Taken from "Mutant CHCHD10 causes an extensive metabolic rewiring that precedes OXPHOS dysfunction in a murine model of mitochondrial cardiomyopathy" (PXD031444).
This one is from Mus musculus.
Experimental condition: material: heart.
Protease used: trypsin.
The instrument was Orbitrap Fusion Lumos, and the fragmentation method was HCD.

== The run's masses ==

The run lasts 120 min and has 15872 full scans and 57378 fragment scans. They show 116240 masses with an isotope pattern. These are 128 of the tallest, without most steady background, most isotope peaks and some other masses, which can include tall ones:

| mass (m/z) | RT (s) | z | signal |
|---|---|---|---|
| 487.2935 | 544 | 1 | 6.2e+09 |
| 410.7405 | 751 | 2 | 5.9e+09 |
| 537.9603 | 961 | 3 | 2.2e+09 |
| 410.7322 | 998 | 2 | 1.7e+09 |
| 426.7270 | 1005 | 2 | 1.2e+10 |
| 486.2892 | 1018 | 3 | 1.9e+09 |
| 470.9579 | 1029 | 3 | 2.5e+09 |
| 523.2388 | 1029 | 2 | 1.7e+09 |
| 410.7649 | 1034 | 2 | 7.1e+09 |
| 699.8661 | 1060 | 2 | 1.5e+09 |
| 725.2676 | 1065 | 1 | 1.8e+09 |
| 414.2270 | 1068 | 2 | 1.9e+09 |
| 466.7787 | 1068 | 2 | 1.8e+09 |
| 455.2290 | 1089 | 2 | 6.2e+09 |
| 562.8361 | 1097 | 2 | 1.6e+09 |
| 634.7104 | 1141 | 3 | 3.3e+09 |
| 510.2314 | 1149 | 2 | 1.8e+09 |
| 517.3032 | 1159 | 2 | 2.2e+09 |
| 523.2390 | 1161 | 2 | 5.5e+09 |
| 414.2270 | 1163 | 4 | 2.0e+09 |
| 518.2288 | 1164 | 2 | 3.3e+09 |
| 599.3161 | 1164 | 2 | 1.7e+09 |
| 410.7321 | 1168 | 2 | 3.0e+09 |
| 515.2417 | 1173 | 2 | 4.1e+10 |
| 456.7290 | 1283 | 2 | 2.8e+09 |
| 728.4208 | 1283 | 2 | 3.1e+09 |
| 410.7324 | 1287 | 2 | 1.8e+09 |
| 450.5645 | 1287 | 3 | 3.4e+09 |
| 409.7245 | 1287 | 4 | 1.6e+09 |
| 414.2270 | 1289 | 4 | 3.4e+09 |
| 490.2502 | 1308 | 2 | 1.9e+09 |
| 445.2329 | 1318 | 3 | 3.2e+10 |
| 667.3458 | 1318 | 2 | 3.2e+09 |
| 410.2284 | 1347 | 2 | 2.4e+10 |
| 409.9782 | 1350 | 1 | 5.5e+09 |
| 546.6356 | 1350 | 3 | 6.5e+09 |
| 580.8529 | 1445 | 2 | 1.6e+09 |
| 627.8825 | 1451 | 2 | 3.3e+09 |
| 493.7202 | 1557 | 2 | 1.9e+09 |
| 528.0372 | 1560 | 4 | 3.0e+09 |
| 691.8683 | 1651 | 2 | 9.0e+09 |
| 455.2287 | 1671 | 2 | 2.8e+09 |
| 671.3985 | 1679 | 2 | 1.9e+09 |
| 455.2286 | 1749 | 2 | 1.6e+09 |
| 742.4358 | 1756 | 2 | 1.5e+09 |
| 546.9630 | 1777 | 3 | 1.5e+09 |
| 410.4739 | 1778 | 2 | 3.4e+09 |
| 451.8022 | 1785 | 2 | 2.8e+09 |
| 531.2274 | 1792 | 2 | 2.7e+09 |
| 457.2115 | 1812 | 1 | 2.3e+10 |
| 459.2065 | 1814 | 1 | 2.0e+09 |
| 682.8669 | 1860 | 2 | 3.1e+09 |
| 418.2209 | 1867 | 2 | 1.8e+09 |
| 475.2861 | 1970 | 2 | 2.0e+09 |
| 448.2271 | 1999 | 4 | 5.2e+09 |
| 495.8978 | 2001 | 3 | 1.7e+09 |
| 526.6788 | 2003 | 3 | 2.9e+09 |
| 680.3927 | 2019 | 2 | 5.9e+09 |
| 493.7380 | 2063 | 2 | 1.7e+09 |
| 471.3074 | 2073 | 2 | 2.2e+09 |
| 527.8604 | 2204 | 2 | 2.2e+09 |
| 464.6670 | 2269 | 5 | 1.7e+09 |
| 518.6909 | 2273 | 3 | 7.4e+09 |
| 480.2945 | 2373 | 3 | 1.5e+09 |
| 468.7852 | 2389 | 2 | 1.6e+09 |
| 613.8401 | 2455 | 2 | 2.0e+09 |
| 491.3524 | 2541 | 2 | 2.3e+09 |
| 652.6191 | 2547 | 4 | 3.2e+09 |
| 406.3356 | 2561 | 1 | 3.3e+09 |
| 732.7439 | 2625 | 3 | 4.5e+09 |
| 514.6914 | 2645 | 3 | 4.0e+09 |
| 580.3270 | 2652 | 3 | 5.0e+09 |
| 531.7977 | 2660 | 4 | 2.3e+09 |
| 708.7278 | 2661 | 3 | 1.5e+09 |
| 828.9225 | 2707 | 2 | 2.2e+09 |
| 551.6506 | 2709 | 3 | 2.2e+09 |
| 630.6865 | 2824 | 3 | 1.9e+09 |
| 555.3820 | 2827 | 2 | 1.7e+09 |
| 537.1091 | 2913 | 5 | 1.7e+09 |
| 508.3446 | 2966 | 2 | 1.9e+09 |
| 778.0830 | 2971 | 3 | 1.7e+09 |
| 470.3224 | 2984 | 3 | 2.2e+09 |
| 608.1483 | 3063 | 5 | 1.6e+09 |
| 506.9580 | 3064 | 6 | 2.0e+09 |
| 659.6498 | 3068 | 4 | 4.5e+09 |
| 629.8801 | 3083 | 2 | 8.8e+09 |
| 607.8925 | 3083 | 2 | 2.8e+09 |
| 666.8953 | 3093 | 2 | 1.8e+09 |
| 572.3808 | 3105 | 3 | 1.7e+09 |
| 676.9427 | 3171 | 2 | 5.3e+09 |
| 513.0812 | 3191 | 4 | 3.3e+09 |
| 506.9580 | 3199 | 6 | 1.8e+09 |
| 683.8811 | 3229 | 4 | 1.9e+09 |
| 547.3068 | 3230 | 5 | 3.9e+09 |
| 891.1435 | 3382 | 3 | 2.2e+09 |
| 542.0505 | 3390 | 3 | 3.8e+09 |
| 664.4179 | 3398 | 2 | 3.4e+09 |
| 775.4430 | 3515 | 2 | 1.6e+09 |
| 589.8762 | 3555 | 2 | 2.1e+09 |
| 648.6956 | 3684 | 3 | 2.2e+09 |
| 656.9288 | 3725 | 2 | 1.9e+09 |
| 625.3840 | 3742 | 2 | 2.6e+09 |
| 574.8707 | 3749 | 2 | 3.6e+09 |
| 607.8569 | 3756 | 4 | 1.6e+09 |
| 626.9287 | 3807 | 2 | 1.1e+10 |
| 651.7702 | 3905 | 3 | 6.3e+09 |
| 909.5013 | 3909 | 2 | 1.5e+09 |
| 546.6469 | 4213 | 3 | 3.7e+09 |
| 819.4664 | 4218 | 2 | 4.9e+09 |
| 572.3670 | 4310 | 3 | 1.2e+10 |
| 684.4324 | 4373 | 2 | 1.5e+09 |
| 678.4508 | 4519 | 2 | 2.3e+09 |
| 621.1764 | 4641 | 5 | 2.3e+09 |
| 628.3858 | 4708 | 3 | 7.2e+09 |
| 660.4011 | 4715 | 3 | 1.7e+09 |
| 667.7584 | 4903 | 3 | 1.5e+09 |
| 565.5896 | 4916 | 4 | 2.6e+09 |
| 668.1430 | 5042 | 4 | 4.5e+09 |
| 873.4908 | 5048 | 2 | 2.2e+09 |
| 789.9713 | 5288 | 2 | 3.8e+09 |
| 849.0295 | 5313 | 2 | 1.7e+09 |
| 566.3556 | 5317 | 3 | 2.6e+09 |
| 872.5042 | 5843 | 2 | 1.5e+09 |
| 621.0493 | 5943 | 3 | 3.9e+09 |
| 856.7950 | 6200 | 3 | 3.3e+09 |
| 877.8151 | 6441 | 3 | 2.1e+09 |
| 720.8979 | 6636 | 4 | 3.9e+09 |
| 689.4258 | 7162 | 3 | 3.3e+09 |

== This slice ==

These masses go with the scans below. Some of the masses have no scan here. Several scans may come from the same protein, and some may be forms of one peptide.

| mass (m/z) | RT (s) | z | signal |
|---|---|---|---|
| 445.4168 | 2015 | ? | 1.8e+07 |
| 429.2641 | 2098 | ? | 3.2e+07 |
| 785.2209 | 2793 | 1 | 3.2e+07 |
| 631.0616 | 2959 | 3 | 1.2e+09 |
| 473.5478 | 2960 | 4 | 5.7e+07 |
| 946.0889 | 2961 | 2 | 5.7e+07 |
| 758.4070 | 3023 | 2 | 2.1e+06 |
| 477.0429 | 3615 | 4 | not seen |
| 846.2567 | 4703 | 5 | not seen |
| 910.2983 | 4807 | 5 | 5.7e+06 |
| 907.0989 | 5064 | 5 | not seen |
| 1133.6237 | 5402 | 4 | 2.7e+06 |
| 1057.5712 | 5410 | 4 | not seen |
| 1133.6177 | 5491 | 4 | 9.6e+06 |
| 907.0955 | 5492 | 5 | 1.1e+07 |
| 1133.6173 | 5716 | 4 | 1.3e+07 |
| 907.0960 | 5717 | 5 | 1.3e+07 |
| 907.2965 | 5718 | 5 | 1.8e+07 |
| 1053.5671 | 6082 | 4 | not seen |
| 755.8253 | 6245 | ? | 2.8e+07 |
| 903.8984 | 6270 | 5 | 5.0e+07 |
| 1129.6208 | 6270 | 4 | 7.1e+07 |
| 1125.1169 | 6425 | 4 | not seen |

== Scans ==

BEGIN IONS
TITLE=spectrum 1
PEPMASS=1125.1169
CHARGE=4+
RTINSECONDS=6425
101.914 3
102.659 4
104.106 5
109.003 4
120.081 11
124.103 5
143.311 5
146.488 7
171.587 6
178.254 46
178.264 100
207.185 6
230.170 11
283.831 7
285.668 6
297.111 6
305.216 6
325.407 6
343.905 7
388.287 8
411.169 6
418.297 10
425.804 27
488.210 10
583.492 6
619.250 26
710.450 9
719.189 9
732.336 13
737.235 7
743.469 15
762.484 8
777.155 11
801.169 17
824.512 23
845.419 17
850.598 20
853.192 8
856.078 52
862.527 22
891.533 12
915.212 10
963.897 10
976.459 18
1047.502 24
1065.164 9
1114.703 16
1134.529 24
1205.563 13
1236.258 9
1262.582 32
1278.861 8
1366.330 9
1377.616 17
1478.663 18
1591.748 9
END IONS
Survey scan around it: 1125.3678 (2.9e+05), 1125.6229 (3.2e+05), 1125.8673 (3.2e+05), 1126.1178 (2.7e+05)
Annotation: y4 488.210, y5 619.250, y6 732.336, y7 845.419, y8 976.459, y9 1047.502, y10 1134.529, y11 1205.563, y12 1262.582, y13 1377.616, y14 1478.663, y15 1591.748, b1 418.297, b2 850.598, b2++ 425.804, b7++ 856.078, b11++ 1065.164, b11+++ 710.450, b12++ 1114.703, b12+++ 743.469, b13+++ 777.155, b15++ 1236.258, b15+++ 824.512, b16+++ 862.527, b17+++ 891.533, Imm-F 120.081, intact tag 305.216
Candidates:
  [TMTpro]-LK[TMTpro]PAFIK[TMTpro]PYGTVTAANSSFLTDGASAMLIMSED[Dehydrated]R, low
  [TMTpro]-LK[TMTpro]PAFIK[TMTpro]PYGTVTAANSSFLTDGASAMLIMSE[Dehydrated]DR, very low
  [TMTpro]-LK[TMTpro]PAFIK[TMTpro]PYGTVTAANSSFLTDGASAMLIMS[Dehydrated]EDR, very low
Protein: Trifunctional enzyme subunit beta, mitochondrial (Hadhb, Q99JY0)

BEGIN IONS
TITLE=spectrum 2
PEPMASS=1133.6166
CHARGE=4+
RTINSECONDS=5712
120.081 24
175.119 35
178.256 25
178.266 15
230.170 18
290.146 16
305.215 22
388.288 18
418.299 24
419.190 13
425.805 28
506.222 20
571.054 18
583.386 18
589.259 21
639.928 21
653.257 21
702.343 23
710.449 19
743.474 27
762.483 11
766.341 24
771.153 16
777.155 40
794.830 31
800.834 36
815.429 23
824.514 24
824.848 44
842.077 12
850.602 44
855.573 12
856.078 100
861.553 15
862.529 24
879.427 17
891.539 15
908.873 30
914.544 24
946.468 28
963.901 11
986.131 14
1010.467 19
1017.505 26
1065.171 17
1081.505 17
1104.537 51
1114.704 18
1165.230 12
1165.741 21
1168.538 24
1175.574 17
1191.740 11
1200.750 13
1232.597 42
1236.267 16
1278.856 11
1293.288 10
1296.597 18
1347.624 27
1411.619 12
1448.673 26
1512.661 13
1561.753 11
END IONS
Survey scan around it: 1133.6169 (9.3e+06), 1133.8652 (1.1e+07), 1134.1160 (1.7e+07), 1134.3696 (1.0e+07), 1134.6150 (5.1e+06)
Annotation: y1 175.119, y2 290.146, y3 419.190, y4 506.222, y5 653.257, y6 766.341, y7 879.427, y8 1010.467, y9 1081.505, y10 1168.538, y12 1296.597, y13 1411.619, y14 1512.661, b1 418.299, b2 850.602, b2++ 425.805, b5++ 583.386, b6 1278.856, b6++ 639.928, b7++ 856.078, b7+++ 571.054, b9++ 986.131, b11++ 1065.171, b11+++ 710.449, b12++ 1114.704, b12+++ 743.474, b13++ 1165.230, b13+++ 777.155, b14++ 1200.750, b14+++ 800.834, b15++ 1236.267, b15+++ 824.514, b16++ 1293.288, b16+++ 862.529, b17+++ 891.539, y5-CH4SO 589.259, y6-CH4SO 702.343, y7-CH4SO 815.429, y8-CH4SO 946.468, y9-CH4SO 1017.505, y10-CH4SO 1104.537, y11-CH4SO 1175.574, y12-CH4SO 1232.597, y13-CH4SO 1347.624, y14-CH4SO 1448.673, y15-CH4SO 1561.753, b14-H2O++ 1191.740, internal PAFIK[TMTpro] 861.553, Imm-F 120.081, intact tag 305.215, b15+++ 13C 824.848, b13++ 13C 1165.741
Candidates:
  [TMTpro]-LK[TMTpro]PAFIK[TMTpro]PYGTVTAANSSFLTDGASAMLIM[Oxidation]SEDR, high
Protein: Trifunctional enzyme subunit beta, mitochondrial (Hadhb, Q99JY0)

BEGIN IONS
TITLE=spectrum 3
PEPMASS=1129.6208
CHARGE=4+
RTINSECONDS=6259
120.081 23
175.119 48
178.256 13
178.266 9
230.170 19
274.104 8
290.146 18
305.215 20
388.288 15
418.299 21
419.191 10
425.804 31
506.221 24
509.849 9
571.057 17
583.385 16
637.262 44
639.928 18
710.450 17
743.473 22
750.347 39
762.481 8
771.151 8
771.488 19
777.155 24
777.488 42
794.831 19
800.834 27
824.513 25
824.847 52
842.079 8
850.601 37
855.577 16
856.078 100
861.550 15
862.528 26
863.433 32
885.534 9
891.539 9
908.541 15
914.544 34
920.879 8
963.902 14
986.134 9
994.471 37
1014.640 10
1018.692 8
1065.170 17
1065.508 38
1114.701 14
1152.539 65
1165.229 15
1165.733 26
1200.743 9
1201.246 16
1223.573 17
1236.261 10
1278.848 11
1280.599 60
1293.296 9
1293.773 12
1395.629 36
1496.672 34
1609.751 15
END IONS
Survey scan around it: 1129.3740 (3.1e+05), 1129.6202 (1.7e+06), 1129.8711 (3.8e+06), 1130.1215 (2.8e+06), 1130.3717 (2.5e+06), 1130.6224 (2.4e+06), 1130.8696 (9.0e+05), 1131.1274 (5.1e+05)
Compared with scan 2, the neutral mass is about 15.98 Da lighter. Shared peaks include scan 2's b15+++, b16++, b16+++, b17+++, y1, y2, y3 and y4. Shifted by that mass: scan 2's y5 to 637.262, y6 to 750.347, y7 to 863.433, y8 to 994.471, y9 to 1065.508.
Annotation: y1 175.119, y2 290.146, y3 419.191, y4 506.221, y5 637.262, y6 750.347, y7 863.433, y8 994.471, y9 1065.508, y10 1152.539, y11 1223.573, y12 1280.599, y13 1395.629, y14 1496.672, y15 1609.751, b1 418.299, b2 850.601, b2++ 425.804, b4 1018.692, b4++ 509.849, b5++ 583.385, b6 1278.848, b6++ 639.928, b7++ 856.078, b7+++ 571.057, b9++ 986.134, b10++ 1014.640, b11++ 1065.170, b11+++ 710.450, b12++ 1114.701, b12+++ 743.473, b13++ 1165.229, b13+++ 777.155, b14++ 1200.743, b14+++ 800.834, b15++ 1236.261, b15+++ 824.513, b16++ 1293.296, b16+++ 862.528, b17+++ 891.539, internal TDG 274.104, internal PAFIK[TMTpro] 861.550, Imm-F 120.081, intact tag 305.215, b13+++ 13C 777.488, b15+++ 13C 824.847, b13++ 13C 1165.733, b14++ 13C 1201.246
Candidates:
  [TMTpro]-LK[TMTpro]PAFIK[TMTpro]PYGTVTAANSSFLTDGASAMLIMSEDR, high
Protein: Trifunctional enzyme subunit beta, mitochondrial (Hadhb, Q99JY0)

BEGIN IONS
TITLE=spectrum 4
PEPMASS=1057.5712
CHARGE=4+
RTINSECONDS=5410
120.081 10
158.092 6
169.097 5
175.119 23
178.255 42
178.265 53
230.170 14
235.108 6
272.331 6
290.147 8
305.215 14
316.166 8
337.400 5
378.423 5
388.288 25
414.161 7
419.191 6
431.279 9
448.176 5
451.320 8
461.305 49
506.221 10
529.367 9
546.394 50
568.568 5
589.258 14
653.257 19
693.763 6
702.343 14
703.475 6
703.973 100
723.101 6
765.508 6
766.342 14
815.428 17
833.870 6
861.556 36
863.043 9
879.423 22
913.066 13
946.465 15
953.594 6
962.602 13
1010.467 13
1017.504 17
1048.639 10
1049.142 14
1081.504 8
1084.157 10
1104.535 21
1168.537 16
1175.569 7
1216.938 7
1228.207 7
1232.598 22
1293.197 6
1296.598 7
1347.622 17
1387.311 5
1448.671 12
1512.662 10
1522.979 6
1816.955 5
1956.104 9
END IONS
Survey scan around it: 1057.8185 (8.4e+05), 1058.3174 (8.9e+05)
Against scan 2, the neutral mass is about 304.18 Da lighter. Shared peaks include that scan's y5, y6, y7, y8, y9, y10, y12 and y14. Shifted by that mass, divided by the ion's charge: scan 2's b7++ to 703.973, b11++ to 913.066, b12++ to 962.602, b14++ to 1048.639, b15++ to 1084.157.
Annotation: y1 175.119, y2 290.147, y3 419.191, y4 506.221, y5 653.257, y6 766.342, y7 879.423, y8 1010.467, y9 1081.504, y10 1168.537, y12 1296.598, y14 1512.662, b2 546.394, b5 861.556, b5++ 431.279, b7++ 703.973, b11++ 913.066, b12++ 962.602, b14++ 1048.639, b15++ 1084.157, b18++ 1228.207, y1-NH3 158.092, y5-CH4SO 589.258, y6-CH4SO 702.343, y7-CH4SO 815.428, y8-CH4SO 946.465, y9-CH4SO 1017.504, y10-CH4SO 1104.535, y11-CH4SO 1175.569, y12-CH4SO 1232.598, y13-CH4SO 1347.622, y14-CH4SO 1448.671, b2-NH3 529.367, b12-H2O++ 953.594, internal PA 169.097, internal SF 235.108, internal PAF 316.166, Imm-F 120.081, intact tag 305.215, b14++ 13C 1049.142
Candidates:
  LK[TMTpro]PAFIK[TMTpro]PYGTVTAANSSFLTDGASAMLIM[Oxidation]SEDR, high
Protein: Trifunctional enzyme subunit beta, mitochondrial (Hadhb, Q99JY0)

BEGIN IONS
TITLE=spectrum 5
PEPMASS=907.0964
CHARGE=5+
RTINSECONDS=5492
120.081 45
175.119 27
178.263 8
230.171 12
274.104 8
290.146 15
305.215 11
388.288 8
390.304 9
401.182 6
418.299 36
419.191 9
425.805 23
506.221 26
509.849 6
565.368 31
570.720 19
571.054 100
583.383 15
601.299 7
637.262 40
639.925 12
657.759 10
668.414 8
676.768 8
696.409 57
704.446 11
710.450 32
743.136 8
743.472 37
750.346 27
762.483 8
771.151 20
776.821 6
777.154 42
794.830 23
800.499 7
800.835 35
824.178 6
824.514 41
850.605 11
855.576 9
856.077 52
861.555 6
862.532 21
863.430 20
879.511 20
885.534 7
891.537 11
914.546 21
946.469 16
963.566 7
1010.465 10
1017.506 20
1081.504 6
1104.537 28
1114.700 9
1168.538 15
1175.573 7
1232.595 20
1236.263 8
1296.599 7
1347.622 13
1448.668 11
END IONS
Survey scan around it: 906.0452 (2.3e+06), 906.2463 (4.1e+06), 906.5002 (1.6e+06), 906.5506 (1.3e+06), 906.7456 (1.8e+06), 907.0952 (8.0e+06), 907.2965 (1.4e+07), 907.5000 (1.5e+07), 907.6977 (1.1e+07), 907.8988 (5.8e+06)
The same neutral mass as scan 2, at another charge, but 4 min earlier. A modification may sit on another residue here, which would move the fragments between the two sites. Recurring here: that scan's y1, y2, y3, y4, y8, y9, y10 and y12.
Annotation: y1 175.119, y2 290.146, y3 419.191, y4 506.221, y5 637.262, y6 750.346, y7 863.430, y8 1010.465, y9 1081.504, y10 1168.538, y12 1296.599, b1 418.299, b2 850.605, b2++ 425.805, b4++ 509.849, b5++ 583.383, b6++ 639.925, b7++ 856.077, b7+++ 571.054, b9+++ 657.759, b10+++ 676.768, b11+++ 710.450, b12++ 1114.700, b12+++ 743.472, b13+++ 777.154, b14+++ 800.835, b15++ 1236.263, b15+++ 824.514, b16+++ 862.532, b17+++ 891.537, y3-H2O 401.182, y8-CH4SO 946.469, y9-CH4SO 1017.506, y10-CH4SO 1104.537, y11-CH4SO 1175.573, y12-CH4SO 1232.595, y13-CH4SO 1347.622, y14-CH4SO 1448.668, a1 390.304, internal TDG 274.104, internal PAFIK[TMTpro] 861.555, Imm-F 120.081, intact tag 305.215
Candidates:
  [TMTpro]-LK[TMTpro]PAFIK[TMTpro]PYGTVTAANSSFLTDGASAM[Oxidation]LIMSEDR, high
Protein: Trifunctional enzyme subunit beta, mitochondrial (Hadhb, Q99JY0)

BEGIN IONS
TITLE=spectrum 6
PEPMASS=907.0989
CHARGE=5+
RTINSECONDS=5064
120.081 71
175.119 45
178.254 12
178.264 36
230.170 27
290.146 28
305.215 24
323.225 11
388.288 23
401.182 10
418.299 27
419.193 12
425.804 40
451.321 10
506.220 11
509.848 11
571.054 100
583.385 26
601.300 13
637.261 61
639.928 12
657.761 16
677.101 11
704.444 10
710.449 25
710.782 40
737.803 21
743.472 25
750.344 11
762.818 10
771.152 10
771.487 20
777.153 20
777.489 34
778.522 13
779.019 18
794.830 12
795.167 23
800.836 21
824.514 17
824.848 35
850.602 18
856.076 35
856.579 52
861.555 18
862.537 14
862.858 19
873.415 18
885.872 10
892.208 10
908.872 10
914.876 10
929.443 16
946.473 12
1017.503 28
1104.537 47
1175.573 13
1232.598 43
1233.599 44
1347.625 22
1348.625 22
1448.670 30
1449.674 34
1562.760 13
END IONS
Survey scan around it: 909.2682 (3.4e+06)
The same precursor as scan 5, but 7 min earlier. Shared peaks include scan 5's b14+++, b15+++, y1, y2, y3, y4, y5 and y6.
Annotation: y1 175.119, y2 290.146, y3 419.193, y4 506.220, y5 637.261, y6 750.344, b1 418.299, b2 850.602, b2++ 425.804, b4++ 509.848, b5++ 583.385, b6++ 639.928, b7++ 856.076, b7+++ 571.054, b9+++ 657.761, b11+++ 710.449, b12+++ 743.472, b13+++ 777.153, b14+++ 800.836, b15+++ 824.514, y3-H2O 401.182, y8-CH4SO 946.473, y9-CH4SO 1017.503, y10-CH4SO 1104.537, y11-CH4SO 1175.573, y12-CH4SO 1232.598, y13-CH4SO 1347.625, y14-CH4SO 1448.670, internal PAFIK[TMTpro] 861.555, Imm-F 120.081, intact tag 305.215, b11+++ 13C 710.782, b13+++ 13C 777.489, b15+++ 13C 824.848, b7++ 13C 856.579, y12-CH4SO 13C 1233.599, y13-CH4SO 13C 1348.625, y14-CH4SO 13C 1449.674
Candidates:
  [TMTpro]-LK[TMTpro]PAFIK[TMTpro]PYGTVTAANSSFLTDGASAM[Oxidation]LIMSEDR, high
Protein: Trifunctional enzyme subunit beta, mitochondrial (Hadhb, Q99JY0)

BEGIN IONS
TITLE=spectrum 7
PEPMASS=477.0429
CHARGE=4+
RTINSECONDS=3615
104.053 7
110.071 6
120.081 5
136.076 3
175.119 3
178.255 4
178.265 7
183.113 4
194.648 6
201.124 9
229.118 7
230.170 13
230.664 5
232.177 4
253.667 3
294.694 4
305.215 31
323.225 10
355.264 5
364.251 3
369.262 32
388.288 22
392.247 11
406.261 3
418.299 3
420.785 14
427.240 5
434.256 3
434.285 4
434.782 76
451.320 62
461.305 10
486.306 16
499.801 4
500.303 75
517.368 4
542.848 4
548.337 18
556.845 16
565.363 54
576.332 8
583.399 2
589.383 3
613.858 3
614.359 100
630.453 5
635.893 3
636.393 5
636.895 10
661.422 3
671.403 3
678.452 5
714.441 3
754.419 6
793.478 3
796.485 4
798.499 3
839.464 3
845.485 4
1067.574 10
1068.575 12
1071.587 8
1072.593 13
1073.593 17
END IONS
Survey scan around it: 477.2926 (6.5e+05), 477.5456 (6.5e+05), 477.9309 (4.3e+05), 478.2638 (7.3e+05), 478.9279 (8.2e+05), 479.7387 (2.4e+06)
Annotation: y1 451.320, y2 565.363, y3 678.452, y4 793.478, b1++ 369.262, b2++ 434.782, b3++ 500.303, b4++ 556.845, b5++ 614.359, y2-NH3 548.337, y3-NH3 661.422, internal LD-CO 201.124, internal LD 229.118, Imm-M 104.053, intact tag 305.215
Candidates:
  [TMTpro]-K[TMTpro]MMLDLNK[TMTpro], high
Protein: Trifunctional enzyme subunit beta, mitochondrial (Hadhb, Q99JY0)

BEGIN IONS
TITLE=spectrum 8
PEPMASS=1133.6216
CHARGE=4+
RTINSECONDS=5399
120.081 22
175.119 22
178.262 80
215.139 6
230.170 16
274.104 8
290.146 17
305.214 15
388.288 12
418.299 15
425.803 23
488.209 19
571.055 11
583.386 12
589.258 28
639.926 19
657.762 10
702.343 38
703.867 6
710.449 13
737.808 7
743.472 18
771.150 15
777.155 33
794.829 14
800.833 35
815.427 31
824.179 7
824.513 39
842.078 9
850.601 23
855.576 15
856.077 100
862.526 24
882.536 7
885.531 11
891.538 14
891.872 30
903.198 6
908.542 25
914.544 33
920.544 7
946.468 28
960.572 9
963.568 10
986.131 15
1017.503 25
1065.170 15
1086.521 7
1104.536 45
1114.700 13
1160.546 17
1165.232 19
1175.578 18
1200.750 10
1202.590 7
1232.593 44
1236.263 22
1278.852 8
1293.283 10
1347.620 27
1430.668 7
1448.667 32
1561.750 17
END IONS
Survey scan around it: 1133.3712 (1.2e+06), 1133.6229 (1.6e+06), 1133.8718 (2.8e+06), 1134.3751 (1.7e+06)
The same neutral mass as scan 6, in a different charge state, but 6 min later. A modification may sit on another residue here, which would move the fragments between the two sites. Shared peaks include that scan's b9+++, b11+++, b12+++, b13+++, b14+++, b15+++, y1 and y2.
Annotation: y1 175.119, y2 290.146, b1 418.299, b2 850.601, b2++ 425.803, b5++ 583.386, b6 1278.852, b6++ 639.926, b7++ 856.077, b7+++ 571.055, b9++ 986.131, b9+++ 657.762, b11++ 1065.170, b11+++ 710.449, b12++ 1114.700, b12+++ 743.472, b13++ 1165.232, b13+++ 777.155, b14++ 1200.750, b14+++ 800.833, b15++ 1236.263, b15+++ 824.513, b16++ 1293.283, b16+++ 862.526, b17+++ 891.538, b18+++ 920.544, y4-H2O 488.209, y5-CH4SO 589.258, y6-CH4SO 702.343, y7-CH4SO 815.427, y8-CH4SO 946.468, y9-CH4SO 1017.503, y10-CH4SO 1104.536, y11-CH4SO 1175.578, y12-CH4SO 1232.593, y13-CH4SO 1347.620, y14-CH4SO 1448.667, y15-CH4SO 1561.750, internal LT 215.139, internal TDG 274.104, Imm-F 120.081, intact tag 305.214, b17+++ 13C 891.872
Candidates:
  [TMTpro]-LK[TMTpro]PAFIK[TMTpro]PYGTVTAANSSFLTDGASAMLIM[Oxidation]SEDR, low
  [TMTpro]-LK[TMTpro]PAFIK[TMTpro]PYGTVTAANSSFLTDGASAM[Oxidation]LIMSEDR, very low
Protein: Trifunctional enzyme subunit beta, mitochondrial (Hadhb, Q99JY0)

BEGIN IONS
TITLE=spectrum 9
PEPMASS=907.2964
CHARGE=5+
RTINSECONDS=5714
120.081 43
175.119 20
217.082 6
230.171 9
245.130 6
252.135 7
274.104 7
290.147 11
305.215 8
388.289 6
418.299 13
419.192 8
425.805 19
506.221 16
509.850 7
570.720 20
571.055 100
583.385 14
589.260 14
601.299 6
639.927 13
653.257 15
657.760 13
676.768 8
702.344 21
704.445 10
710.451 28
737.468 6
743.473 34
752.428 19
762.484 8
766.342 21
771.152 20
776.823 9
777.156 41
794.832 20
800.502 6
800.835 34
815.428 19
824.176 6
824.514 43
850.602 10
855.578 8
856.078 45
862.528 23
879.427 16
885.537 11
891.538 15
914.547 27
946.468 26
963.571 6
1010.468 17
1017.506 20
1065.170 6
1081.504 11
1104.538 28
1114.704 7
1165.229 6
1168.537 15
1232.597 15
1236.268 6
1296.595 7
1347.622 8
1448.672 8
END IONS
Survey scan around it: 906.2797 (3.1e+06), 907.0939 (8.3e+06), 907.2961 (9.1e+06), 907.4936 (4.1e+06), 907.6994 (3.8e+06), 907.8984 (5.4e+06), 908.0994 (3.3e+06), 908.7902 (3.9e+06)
Annotation: y1 175.119, y2 290.147, y3 419.192, y4 506.221, y5 653.257, y6 766.342, y7 879.427, y8 1010.468, y9 1081.504, y10 1168.537, y12 1296.595, b1 418.299, b2 850.602, b2++ 425.805, b4++ 509.850, b5++ 583.385, b6++ 639.927, b7++ 856.078, b7+++ 571.055, b9+++ 657.760, b10+++ 676.768, b11++ 1065.170, b11+++ 710.451, b12++ 1114.704, b12+++ 743.473, b13++ 1165.229, b13+++ 777.156, b14+++ 800.835, b15++ 1236.268, b15+++ 824.514, b16+++ 862.528, b17+++ 891.538, y5-CH4SO 589.260, y6-CH4SO 702.344, y7-CH4SO 815.428, y8-CH4SO 946.468, y9-CH4SO 1017.506, y10-CH4SO 1104.538, y12-CH4SO 1232.597, y13-CH4SO 1347.622, y14-CH4SO 1448.672, internal TD 217.082, internal ML 245.130, internal TDG 274.104, Imm-F 120.081, intact tag 305.215
Candidates:
  [TMTpro]-LK[TMTpro]PAFIK[TMTpro]PYGTVTAANSSFLTDGASAMLIM[Oxidation]SEDR at M+1, fairly high
Protein: Trifunctional enzyme subunit beta, mitochondrial (Hadhb, Q99JY0)

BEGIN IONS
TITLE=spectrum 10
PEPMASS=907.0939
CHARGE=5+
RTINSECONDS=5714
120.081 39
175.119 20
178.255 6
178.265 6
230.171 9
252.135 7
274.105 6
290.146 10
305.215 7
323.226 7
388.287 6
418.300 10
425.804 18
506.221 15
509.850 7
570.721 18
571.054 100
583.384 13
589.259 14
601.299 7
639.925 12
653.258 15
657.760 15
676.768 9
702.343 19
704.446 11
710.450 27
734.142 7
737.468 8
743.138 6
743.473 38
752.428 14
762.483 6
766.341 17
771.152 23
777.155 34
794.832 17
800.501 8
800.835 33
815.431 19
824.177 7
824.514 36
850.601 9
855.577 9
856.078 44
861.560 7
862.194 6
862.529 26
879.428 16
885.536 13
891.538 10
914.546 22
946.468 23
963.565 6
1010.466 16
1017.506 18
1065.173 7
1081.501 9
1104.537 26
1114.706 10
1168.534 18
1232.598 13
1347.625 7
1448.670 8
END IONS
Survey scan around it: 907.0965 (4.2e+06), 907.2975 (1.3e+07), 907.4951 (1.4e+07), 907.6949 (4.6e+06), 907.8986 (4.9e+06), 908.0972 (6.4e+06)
Same neutral mass as scan 2, in a different charge state and at about the same time. Recurring here: scan 2's y2, y4, y5, y6, y7, y8, y9 and y10.
Annotation: y1 175.119, y2 290.146, y4 506.221, y5 653.258, y6 766.341, y7 879.428, y8 1010.466, y9 1081.501, y10 1168.534, b1 418.300, b2 850.601, b2++ 425.804, b4++ 509.850, b5++ 583.384, b6++ 639.925, b7++ 856.078, b7+++ 571.054, b9+++ 657.760, b10+++ 676.768, b11++ 1065.173, b11+++ 710.450, b12++ 1114.706, b12+++ 743.473, b13+++ 777.155, b14+++ 800.835, b15+++ 824.514, b16+++ 862.529, b17+++ 891.538, y5-CH4SO 589.259, y6-CH4SO 702.343, y7-CH4SO 815.431, y8-CH4SO 946.468, y9-CH4SO 1017.506, y10-CH4SO 1104.537, y12-CH4SO 1232.598, y13-CH4SO 1347.625, y14-CH4SO 1448.670, internal TDG 274.105, Imm-F 120.081, intact tag 305.215
Candidates:
  [TMTpro]-LK[TMTpro]PAFIK[TMTpro]PYGTVTAANSSFLTDGASAMLIM[Oxidation]SEDR, high
Protein: Trifunctional enzyme subunit beta, mitochondrial (Hadhb, Q99JY0)

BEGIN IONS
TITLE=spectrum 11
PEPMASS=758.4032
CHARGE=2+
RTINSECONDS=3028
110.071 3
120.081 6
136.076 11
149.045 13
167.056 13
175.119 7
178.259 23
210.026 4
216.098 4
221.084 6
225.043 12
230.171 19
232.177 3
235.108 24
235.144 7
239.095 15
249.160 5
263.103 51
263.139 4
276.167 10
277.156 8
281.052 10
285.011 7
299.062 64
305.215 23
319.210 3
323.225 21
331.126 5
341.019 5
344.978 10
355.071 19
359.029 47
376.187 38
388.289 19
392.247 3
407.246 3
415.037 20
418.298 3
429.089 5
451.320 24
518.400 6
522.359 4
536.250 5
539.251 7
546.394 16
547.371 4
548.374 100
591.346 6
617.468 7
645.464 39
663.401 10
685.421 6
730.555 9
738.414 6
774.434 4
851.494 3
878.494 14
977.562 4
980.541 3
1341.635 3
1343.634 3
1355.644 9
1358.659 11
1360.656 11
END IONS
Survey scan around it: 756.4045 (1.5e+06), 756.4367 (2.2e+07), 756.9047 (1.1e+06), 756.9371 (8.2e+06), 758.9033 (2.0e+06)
Annotation: y1 451.320, y2 548.374, y3 663.401, y5 878.494, y6 977.562, b2 263.103, b3 376.187, b4 539.251, y4-NH3 774.434, a2 235.108, internal SQD 331.126, Imm-F 120.081, Imm-Y 136.076, intact tag 305.215
Candidates:
  DFIYVSQDPK[TMTpro], high
Protein: Trifunctional enzyme subunit beta, mitochondrial (Hadhb, Q99JY0)

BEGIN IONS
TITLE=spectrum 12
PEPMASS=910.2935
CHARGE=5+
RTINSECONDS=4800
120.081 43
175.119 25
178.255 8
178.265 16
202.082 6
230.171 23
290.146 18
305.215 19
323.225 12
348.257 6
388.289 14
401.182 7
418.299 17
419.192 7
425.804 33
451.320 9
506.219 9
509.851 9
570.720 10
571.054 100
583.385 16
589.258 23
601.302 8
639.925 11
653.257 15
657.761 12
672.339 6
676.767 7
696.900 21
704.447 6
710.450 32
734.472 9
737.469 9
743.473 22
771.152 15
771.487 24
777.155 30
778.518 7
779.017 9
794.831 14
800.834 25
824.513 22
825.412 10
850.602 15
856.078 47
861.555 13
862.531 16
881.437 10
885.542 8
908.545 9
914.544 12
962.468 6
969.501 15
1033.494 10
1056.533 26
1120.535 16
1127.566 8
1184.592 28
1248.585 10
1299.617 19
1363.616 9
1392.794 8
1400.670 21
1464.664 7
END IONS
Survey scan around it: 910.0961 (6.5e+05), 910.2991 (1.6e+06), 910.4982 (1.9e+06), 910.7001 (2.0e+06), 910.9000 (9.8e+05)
Relative to scan 6, this peptide measures about 15.97 Da heavier. Shared peaks include that scan's b12+++, b13+++, b14+++, b15+++, y1, y2, y3 and y4.
Annotation: y1 175.119, y2 290.146, y3 419.192, y4 506.219, y5 653.257, b1 418.299, b2 850.602, b2++ 425.804, b4++ 509.851, b5++ 583.385, b6++ 639.925, b7++ 856.078, b7+++ 571.054, b9+++ 657.761, b10+++ 676.767, b11+++ 710.450, b12+++ 743.473, b13+++ 777.155, b14+++ 800.834, b15+++ 824.513, b16+++ 862.531, y3-H2O 401.182, y5-CH4SO 589.258, y8-CH4SO 962.468, y9-CH4SO 1033.494, y10-CH4SO 1120.535, y12-CH4SO 1248.585, y13-CH4SO 1363.616, y14-CH4SO 1464.664, internal NS 202.082, internal PAFIK[TMTpro] 861.555, Imm-F 120.081, intact tag 305.215
Candidates:
  [TMTpro]-LK[TMTpro]PAFIK[TMTpro]PYGTVTAANSSFLTDGASAM[Oxidation]LIM[Oxidation]SEDR, high
Protein: Trifunctional enzyme subunit beta, mitochondrial (Hadhb, Q99JY0)

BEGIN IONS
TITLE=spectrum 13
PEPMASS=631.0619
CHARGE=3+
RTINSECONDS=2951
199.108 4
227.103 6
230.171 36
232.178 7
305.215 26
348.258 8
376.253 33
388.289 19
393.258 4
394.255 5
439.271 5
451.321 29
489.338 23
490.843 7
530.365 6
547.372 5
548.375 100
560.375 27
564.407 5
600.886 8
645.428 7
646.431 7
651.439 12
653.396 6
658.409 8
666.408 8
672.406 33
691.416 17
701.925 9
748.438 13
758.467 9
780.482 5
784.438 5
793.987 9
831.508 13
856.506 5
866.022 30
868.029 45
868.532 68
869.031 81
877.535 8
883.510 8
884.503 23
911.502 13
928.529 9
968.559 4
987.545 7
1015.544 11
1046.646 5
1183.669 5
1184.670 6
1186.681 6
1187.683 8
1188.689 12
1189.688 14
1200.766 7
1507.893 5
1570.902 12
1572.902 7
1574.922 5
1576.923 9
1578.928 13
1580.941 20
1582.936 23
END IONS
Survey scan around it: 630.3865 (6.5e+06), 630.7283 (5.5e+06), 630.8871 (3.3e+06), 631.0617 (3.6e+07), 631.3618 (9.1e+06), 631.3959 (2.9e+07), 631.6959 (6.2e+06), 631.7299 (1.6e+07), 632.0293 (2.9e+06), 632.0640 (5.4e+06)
Annotation: y1 451.321, y2 548.375, y3++ 490.843, y5 1200.766, y5++ 600.886, y6++ 666.408, y7++ 701.925, y8++ 758.467, b1 376.253, b2 489.338, b3 560.375, b4 691.416, b5 748.438, b6 911.502, b7++ 672.406, y2-H2O 530.365, a1 348.258, a6 883.510, internal GYK[TMTpro] 653.396, internal MGYK[TMTpro] 784.438, intact tag 305.215
Candidates:
  [TMTpro]-ALAMGYK[TMTpro]PK[TMTpro], high
Protein: Trifunctional enzyme subunit beta, mitochondrial (Hadhb, Q99JY0)

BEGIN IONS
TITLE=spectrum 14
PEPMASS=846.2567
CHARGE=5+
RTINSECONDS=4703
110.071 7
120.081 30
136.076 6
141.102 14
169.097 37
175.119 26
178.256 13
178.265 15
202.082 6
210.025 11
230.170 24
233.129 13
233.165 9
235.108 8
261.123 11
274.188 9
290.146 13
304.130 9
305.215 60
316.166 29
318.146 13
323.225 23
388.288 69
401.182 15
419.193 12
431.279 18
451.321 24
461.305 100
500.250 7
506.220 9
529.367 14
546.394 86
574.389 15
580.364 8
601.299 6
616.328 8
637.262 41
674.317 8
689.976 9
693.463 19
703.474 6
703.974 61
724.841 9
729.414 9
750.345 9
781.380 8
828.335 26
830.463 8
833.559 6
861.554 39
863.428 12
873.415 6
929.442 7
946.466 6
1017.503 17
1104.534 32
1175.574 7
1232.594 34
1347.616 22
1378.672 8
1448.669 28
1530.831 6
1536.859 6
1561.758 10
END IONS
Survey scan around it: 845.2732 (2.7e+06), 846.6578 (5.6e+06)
The same neutral mass as scan 4, at another charge, but 12 min earlier. A modification may sit on another residue here, which would move the fragments between the two sites. The peaks in common include scan 4's b2, b5, b5++, b7++, y1, y2, y3 and y4.
Annotation: y1 175.119, y2 290.146, y3 419.193, y4 506.220, y5 637.262, y6 750.345, y7 863.428, b2 546.394, b5 861.554, b5++ 431.279, b7++ 703.974, y3-H2O 401.182, y8-CH4SO 946.466, y9-CH4SO 1017.503, y10-CH4SO 1104.534, y11-CH4SO 1175.574, y12-CH4SO 1232.594, y13-CH4SO 1347.616, y14-CH4SO 1448.669, y15-CH4SO 1561.758, b2-NH3 529.367, a5 833.559, internal PAF 316.166, internal PYG 318.146, internal FIK[TMTpro] 693.463, Imm-F 120.081, Imm-Y 136.076, intact tag 305.215
Candidates:
  LK[TMTpro]PAFIK[TMTpro]PYGTVTAANSSFLTDGASAM[Oxidation]LIMSEDR, fairly high
Protein: Trifunctional enzyme subunit beta, mitochondrial (Hadhb, Q99JY0)

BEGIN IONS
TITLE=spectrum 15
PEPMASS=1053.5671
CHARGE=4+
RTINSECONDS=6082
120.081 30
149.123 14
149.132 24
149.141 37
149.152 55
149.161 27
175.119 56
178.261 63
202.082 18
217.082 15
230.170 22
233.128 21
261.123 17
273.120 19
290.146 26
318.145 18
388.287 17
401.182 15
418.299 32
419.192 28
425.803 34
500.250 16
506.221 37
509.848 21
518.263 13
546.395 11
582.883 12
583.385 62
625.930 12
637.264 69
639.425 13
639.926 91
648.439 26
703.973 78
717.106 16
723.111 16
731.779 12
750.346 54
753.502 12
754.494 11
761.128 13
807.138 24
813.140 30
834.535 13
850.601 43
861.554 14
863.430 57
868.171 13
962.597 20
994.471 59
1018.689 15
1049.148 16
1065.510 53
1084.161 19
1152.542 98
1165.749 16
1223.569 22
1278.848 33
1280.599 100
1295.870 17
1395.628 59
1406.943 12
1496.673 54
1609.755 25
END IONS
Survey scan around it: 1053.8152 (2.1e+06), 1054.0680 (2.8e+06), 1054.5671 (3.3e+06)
Relative to scan 3, the neutral mass is about 304.21 Da lighter. Recurring here: scan 3's y8, y9, y10, y11, y12, y13, y14 and y15. Shifted by that mass, divided by the ion's charge: that scan's b2 to 546.395, b7++ to 703.973, b12++ to 962.597, b15++ to 1084.161, b15+++ to 723.111.
Annotation: y1 175.119, y2 290.146, y3 419.192, y4 506.221, y5 637.264, y6 750.346, y7 863.430, y8 994.471, y9 1065.510, y10 1152.542, y11 1223.569, y12 1280.599, y13 1395.628, y14 1496.673, y15 1609.755, b2 546.395, b5 861.554, b7 1406.943, b7++ 703.973, b12++ 962.597, b15++ 1084.161, b15+++ 723.111, b16+++ 761.128, b19+++ 868.171, y2-NH3 273.120, y3-H2O 401.182, internal NS 202.082, internal TD 217.082, internal PY-CO 233.128, internal PY 261.123, internal PYG 318.145, internal PYGTV 518.263, Imm-F 120.081
Candidates:
  LK[TMTpro]PAFIK[TMTpro]PYGTVTAANSSFLTDGASAMLIMSEDR, high
Protein: Trifunctional enzyme subunit beta, mitochondrial (Hadhb, Q99JY0)

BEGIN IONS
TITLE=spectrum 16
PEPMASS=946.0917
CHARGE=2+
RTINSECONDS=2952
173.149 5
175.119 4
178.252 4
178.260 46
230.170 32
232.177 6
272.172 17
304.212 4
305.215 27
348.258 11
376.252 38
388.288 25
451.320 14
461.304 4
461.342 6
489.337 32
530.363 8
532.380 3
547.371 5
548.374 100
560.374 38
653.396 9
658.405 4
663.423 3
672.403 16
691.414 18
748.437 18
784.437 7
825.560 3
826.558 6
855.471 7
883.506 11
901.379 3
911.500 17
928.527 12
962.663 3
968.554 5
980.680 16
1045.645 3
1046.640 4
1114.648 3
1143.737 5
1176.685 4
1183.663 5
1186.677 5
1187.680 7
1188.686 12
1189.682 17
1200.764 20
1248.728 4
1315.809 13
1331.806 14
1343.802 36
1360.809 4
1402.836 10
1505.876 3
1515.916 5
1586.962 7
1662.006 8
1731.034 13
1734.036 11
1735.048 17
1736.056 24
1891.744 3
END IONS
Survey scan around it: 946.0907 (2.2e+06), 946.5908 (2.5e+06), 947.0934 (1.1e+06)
Same neutral mass as scan 13, at another charge and at about the same time. The peaks in common include that scan's b3, b4, b5, b6, b7++, y1, y2 and y5.
Annotation: y1 451.320, y2 548.374, y3 980.680, y4 1143.737, y5 1200.764, y6 1331.806, y7 1402.836, y8 1515.916, b1 376.252, b2 489.337, b3 560.374, b4 691.414, b5 748.437, b6 911.500, b7 1343.802, b7++ 672.403, y2-H2O 530.363, y3-H2O 962.663, a1 348.258, a2 461.342, a3 532.380, a4 663.423, a6 883.506, a7 1315.809, internal GYK[TMTpro] 653.396, internal MGYK[TMTpro] 784.437, intact tag 305.215
Candidates:
  [TMTpro]-ALAMGYK[TMTpro]PK[TMTpro], high
Protein: Trifunctional enzyme subunit beta, mitochondrial (Hadhb, Q99JY0)

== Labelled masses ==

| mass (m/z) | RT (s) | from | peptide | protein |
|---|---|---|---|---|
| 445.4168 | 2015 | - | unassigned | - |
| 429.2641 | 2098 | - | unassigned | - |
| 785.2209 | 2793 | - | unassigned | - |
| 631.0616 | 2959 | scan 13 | [TMTpro]-ALAMGYK[TMTpro]PK[TMTpro] | Hadhb |
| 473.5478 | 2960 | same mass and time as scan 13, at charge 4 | [TMTpro]-ALAMGYK[TMTpro]PK[TMTpro] | Hadhb |
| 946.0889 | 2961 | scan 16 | [TMTpro]-ALAMGYK[TMTpro]PK[TMTpro] | Hadhb |
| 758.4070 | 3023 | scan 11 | DFIYVSQDPK[TMTpro] | Hadhb |
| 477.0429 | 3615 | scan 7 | [TMTpro]-K[TMTpro]MMLDLNK[TMTpro] | Hadhb |
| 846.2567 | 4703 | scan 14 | LK[TMTpro]PAFIK[TMTpro]PYGTVTAANSSFLTDGASAM[Oxidation]LIMSEDR | Hadhb |
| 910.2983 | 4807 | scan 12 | [TMTpro]-LK[TMTpro]PAFIK[TMTpro]PYGTVTAANSSFLTDGASAM[Oxidation]LIM[Oxidation]SEDR | Hadhb |
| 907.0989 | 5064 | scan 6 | [TMTpro]-LK[TMTpro]PAFIK[TMTpro]PYGTVTAANSSFLTDGASAM[Oxidation]LIMSEDR | Hadhb |
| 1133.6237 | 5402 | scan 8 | [TMTpro]-LK[TMTpro]PAFIK[TMTpro]PYGTVTAANSSFLTDGASAMLIM[Oxidation]SEDR (site uncertain) | Hadhb |
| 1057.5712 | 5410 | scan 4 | LK[TMTpro]PAFIK[TMTpro]PYGTVTAANSSFLTDGASAMLIM[Oxidation]SEDR | Hadhb |
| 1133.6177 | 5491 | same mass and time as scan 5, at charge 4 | [TMTpro]-LK[TMTpro]PAFIK[TMTpro]PYGTVTAANSSFLTDGASAM[Oxidation]LIMSEDR | Hadhb |
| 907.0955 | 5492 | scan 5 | [TMTpro]-LK[TMTpro]PAFIK[TMTpro]PYGTVTAANSSFLTDGASAM[Oxidation]LIMSEDR | Hadhb |
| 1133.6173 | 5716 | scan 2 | [TMTpro]-LK[TMTpro]PAFIK[TMTpro]PYGTVTAANSSFLTDGASAMLIM[Oxidation]SEDR | Hadhb |
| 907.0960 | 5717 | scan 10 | [TMTpro]-LK[TMTpro]PAFIK[TMTpro]PYGTVTAANSSFLTDGASAMLIM[Oxidation]SEDR | Hadhb |
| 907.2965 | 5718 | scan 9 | [TMTpro]-LK[TMTpro]PAFIK[TMTpro]PYGTVTAANSSFLTDGASAMLIM[Oxidation]SEDR at M+1 | Hadhb |
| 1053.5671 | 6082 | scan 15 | LK[TMTpro]PAFIK[TMTpro]PYGTVTAANSSFLTDGASAMLIMSEDR | Hadhb |
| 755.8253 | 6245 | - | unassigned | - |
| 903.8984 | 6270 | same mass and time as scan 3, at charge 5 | [TMTpro]-LK[TMTpro]PAFIK[TMTpro]PYGTVTAANSSFLTDGASAMLIMSEDR | Hadhb |
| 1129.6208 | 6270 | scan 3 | [TMTpro]-LK[TMTpro]PAFIK[TMTpro]PYGTVTAANSSFLTDGASAMLIMSEDR | Hadhb |
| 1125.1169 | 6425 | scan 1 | [TMTpro]-LK[TMTpro]PAFIK[TMTpro]PYGTVTAANSSFLTDGASAMLIMSED[Dehydrated]R (site uncertain) | Hadhb |

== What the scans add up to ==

- Scans 1, 2, 3, 4, 5, 6, 7, 8, 9, 10, 11, 12, 13, 14, 15 and 16: 4 peptides of Trifunctional enzyme subunit beta, mitochondrial (Hadhb, Q99JY0). These scans cover residues 182-189, 293-335 and 340-349 of its 475 residues.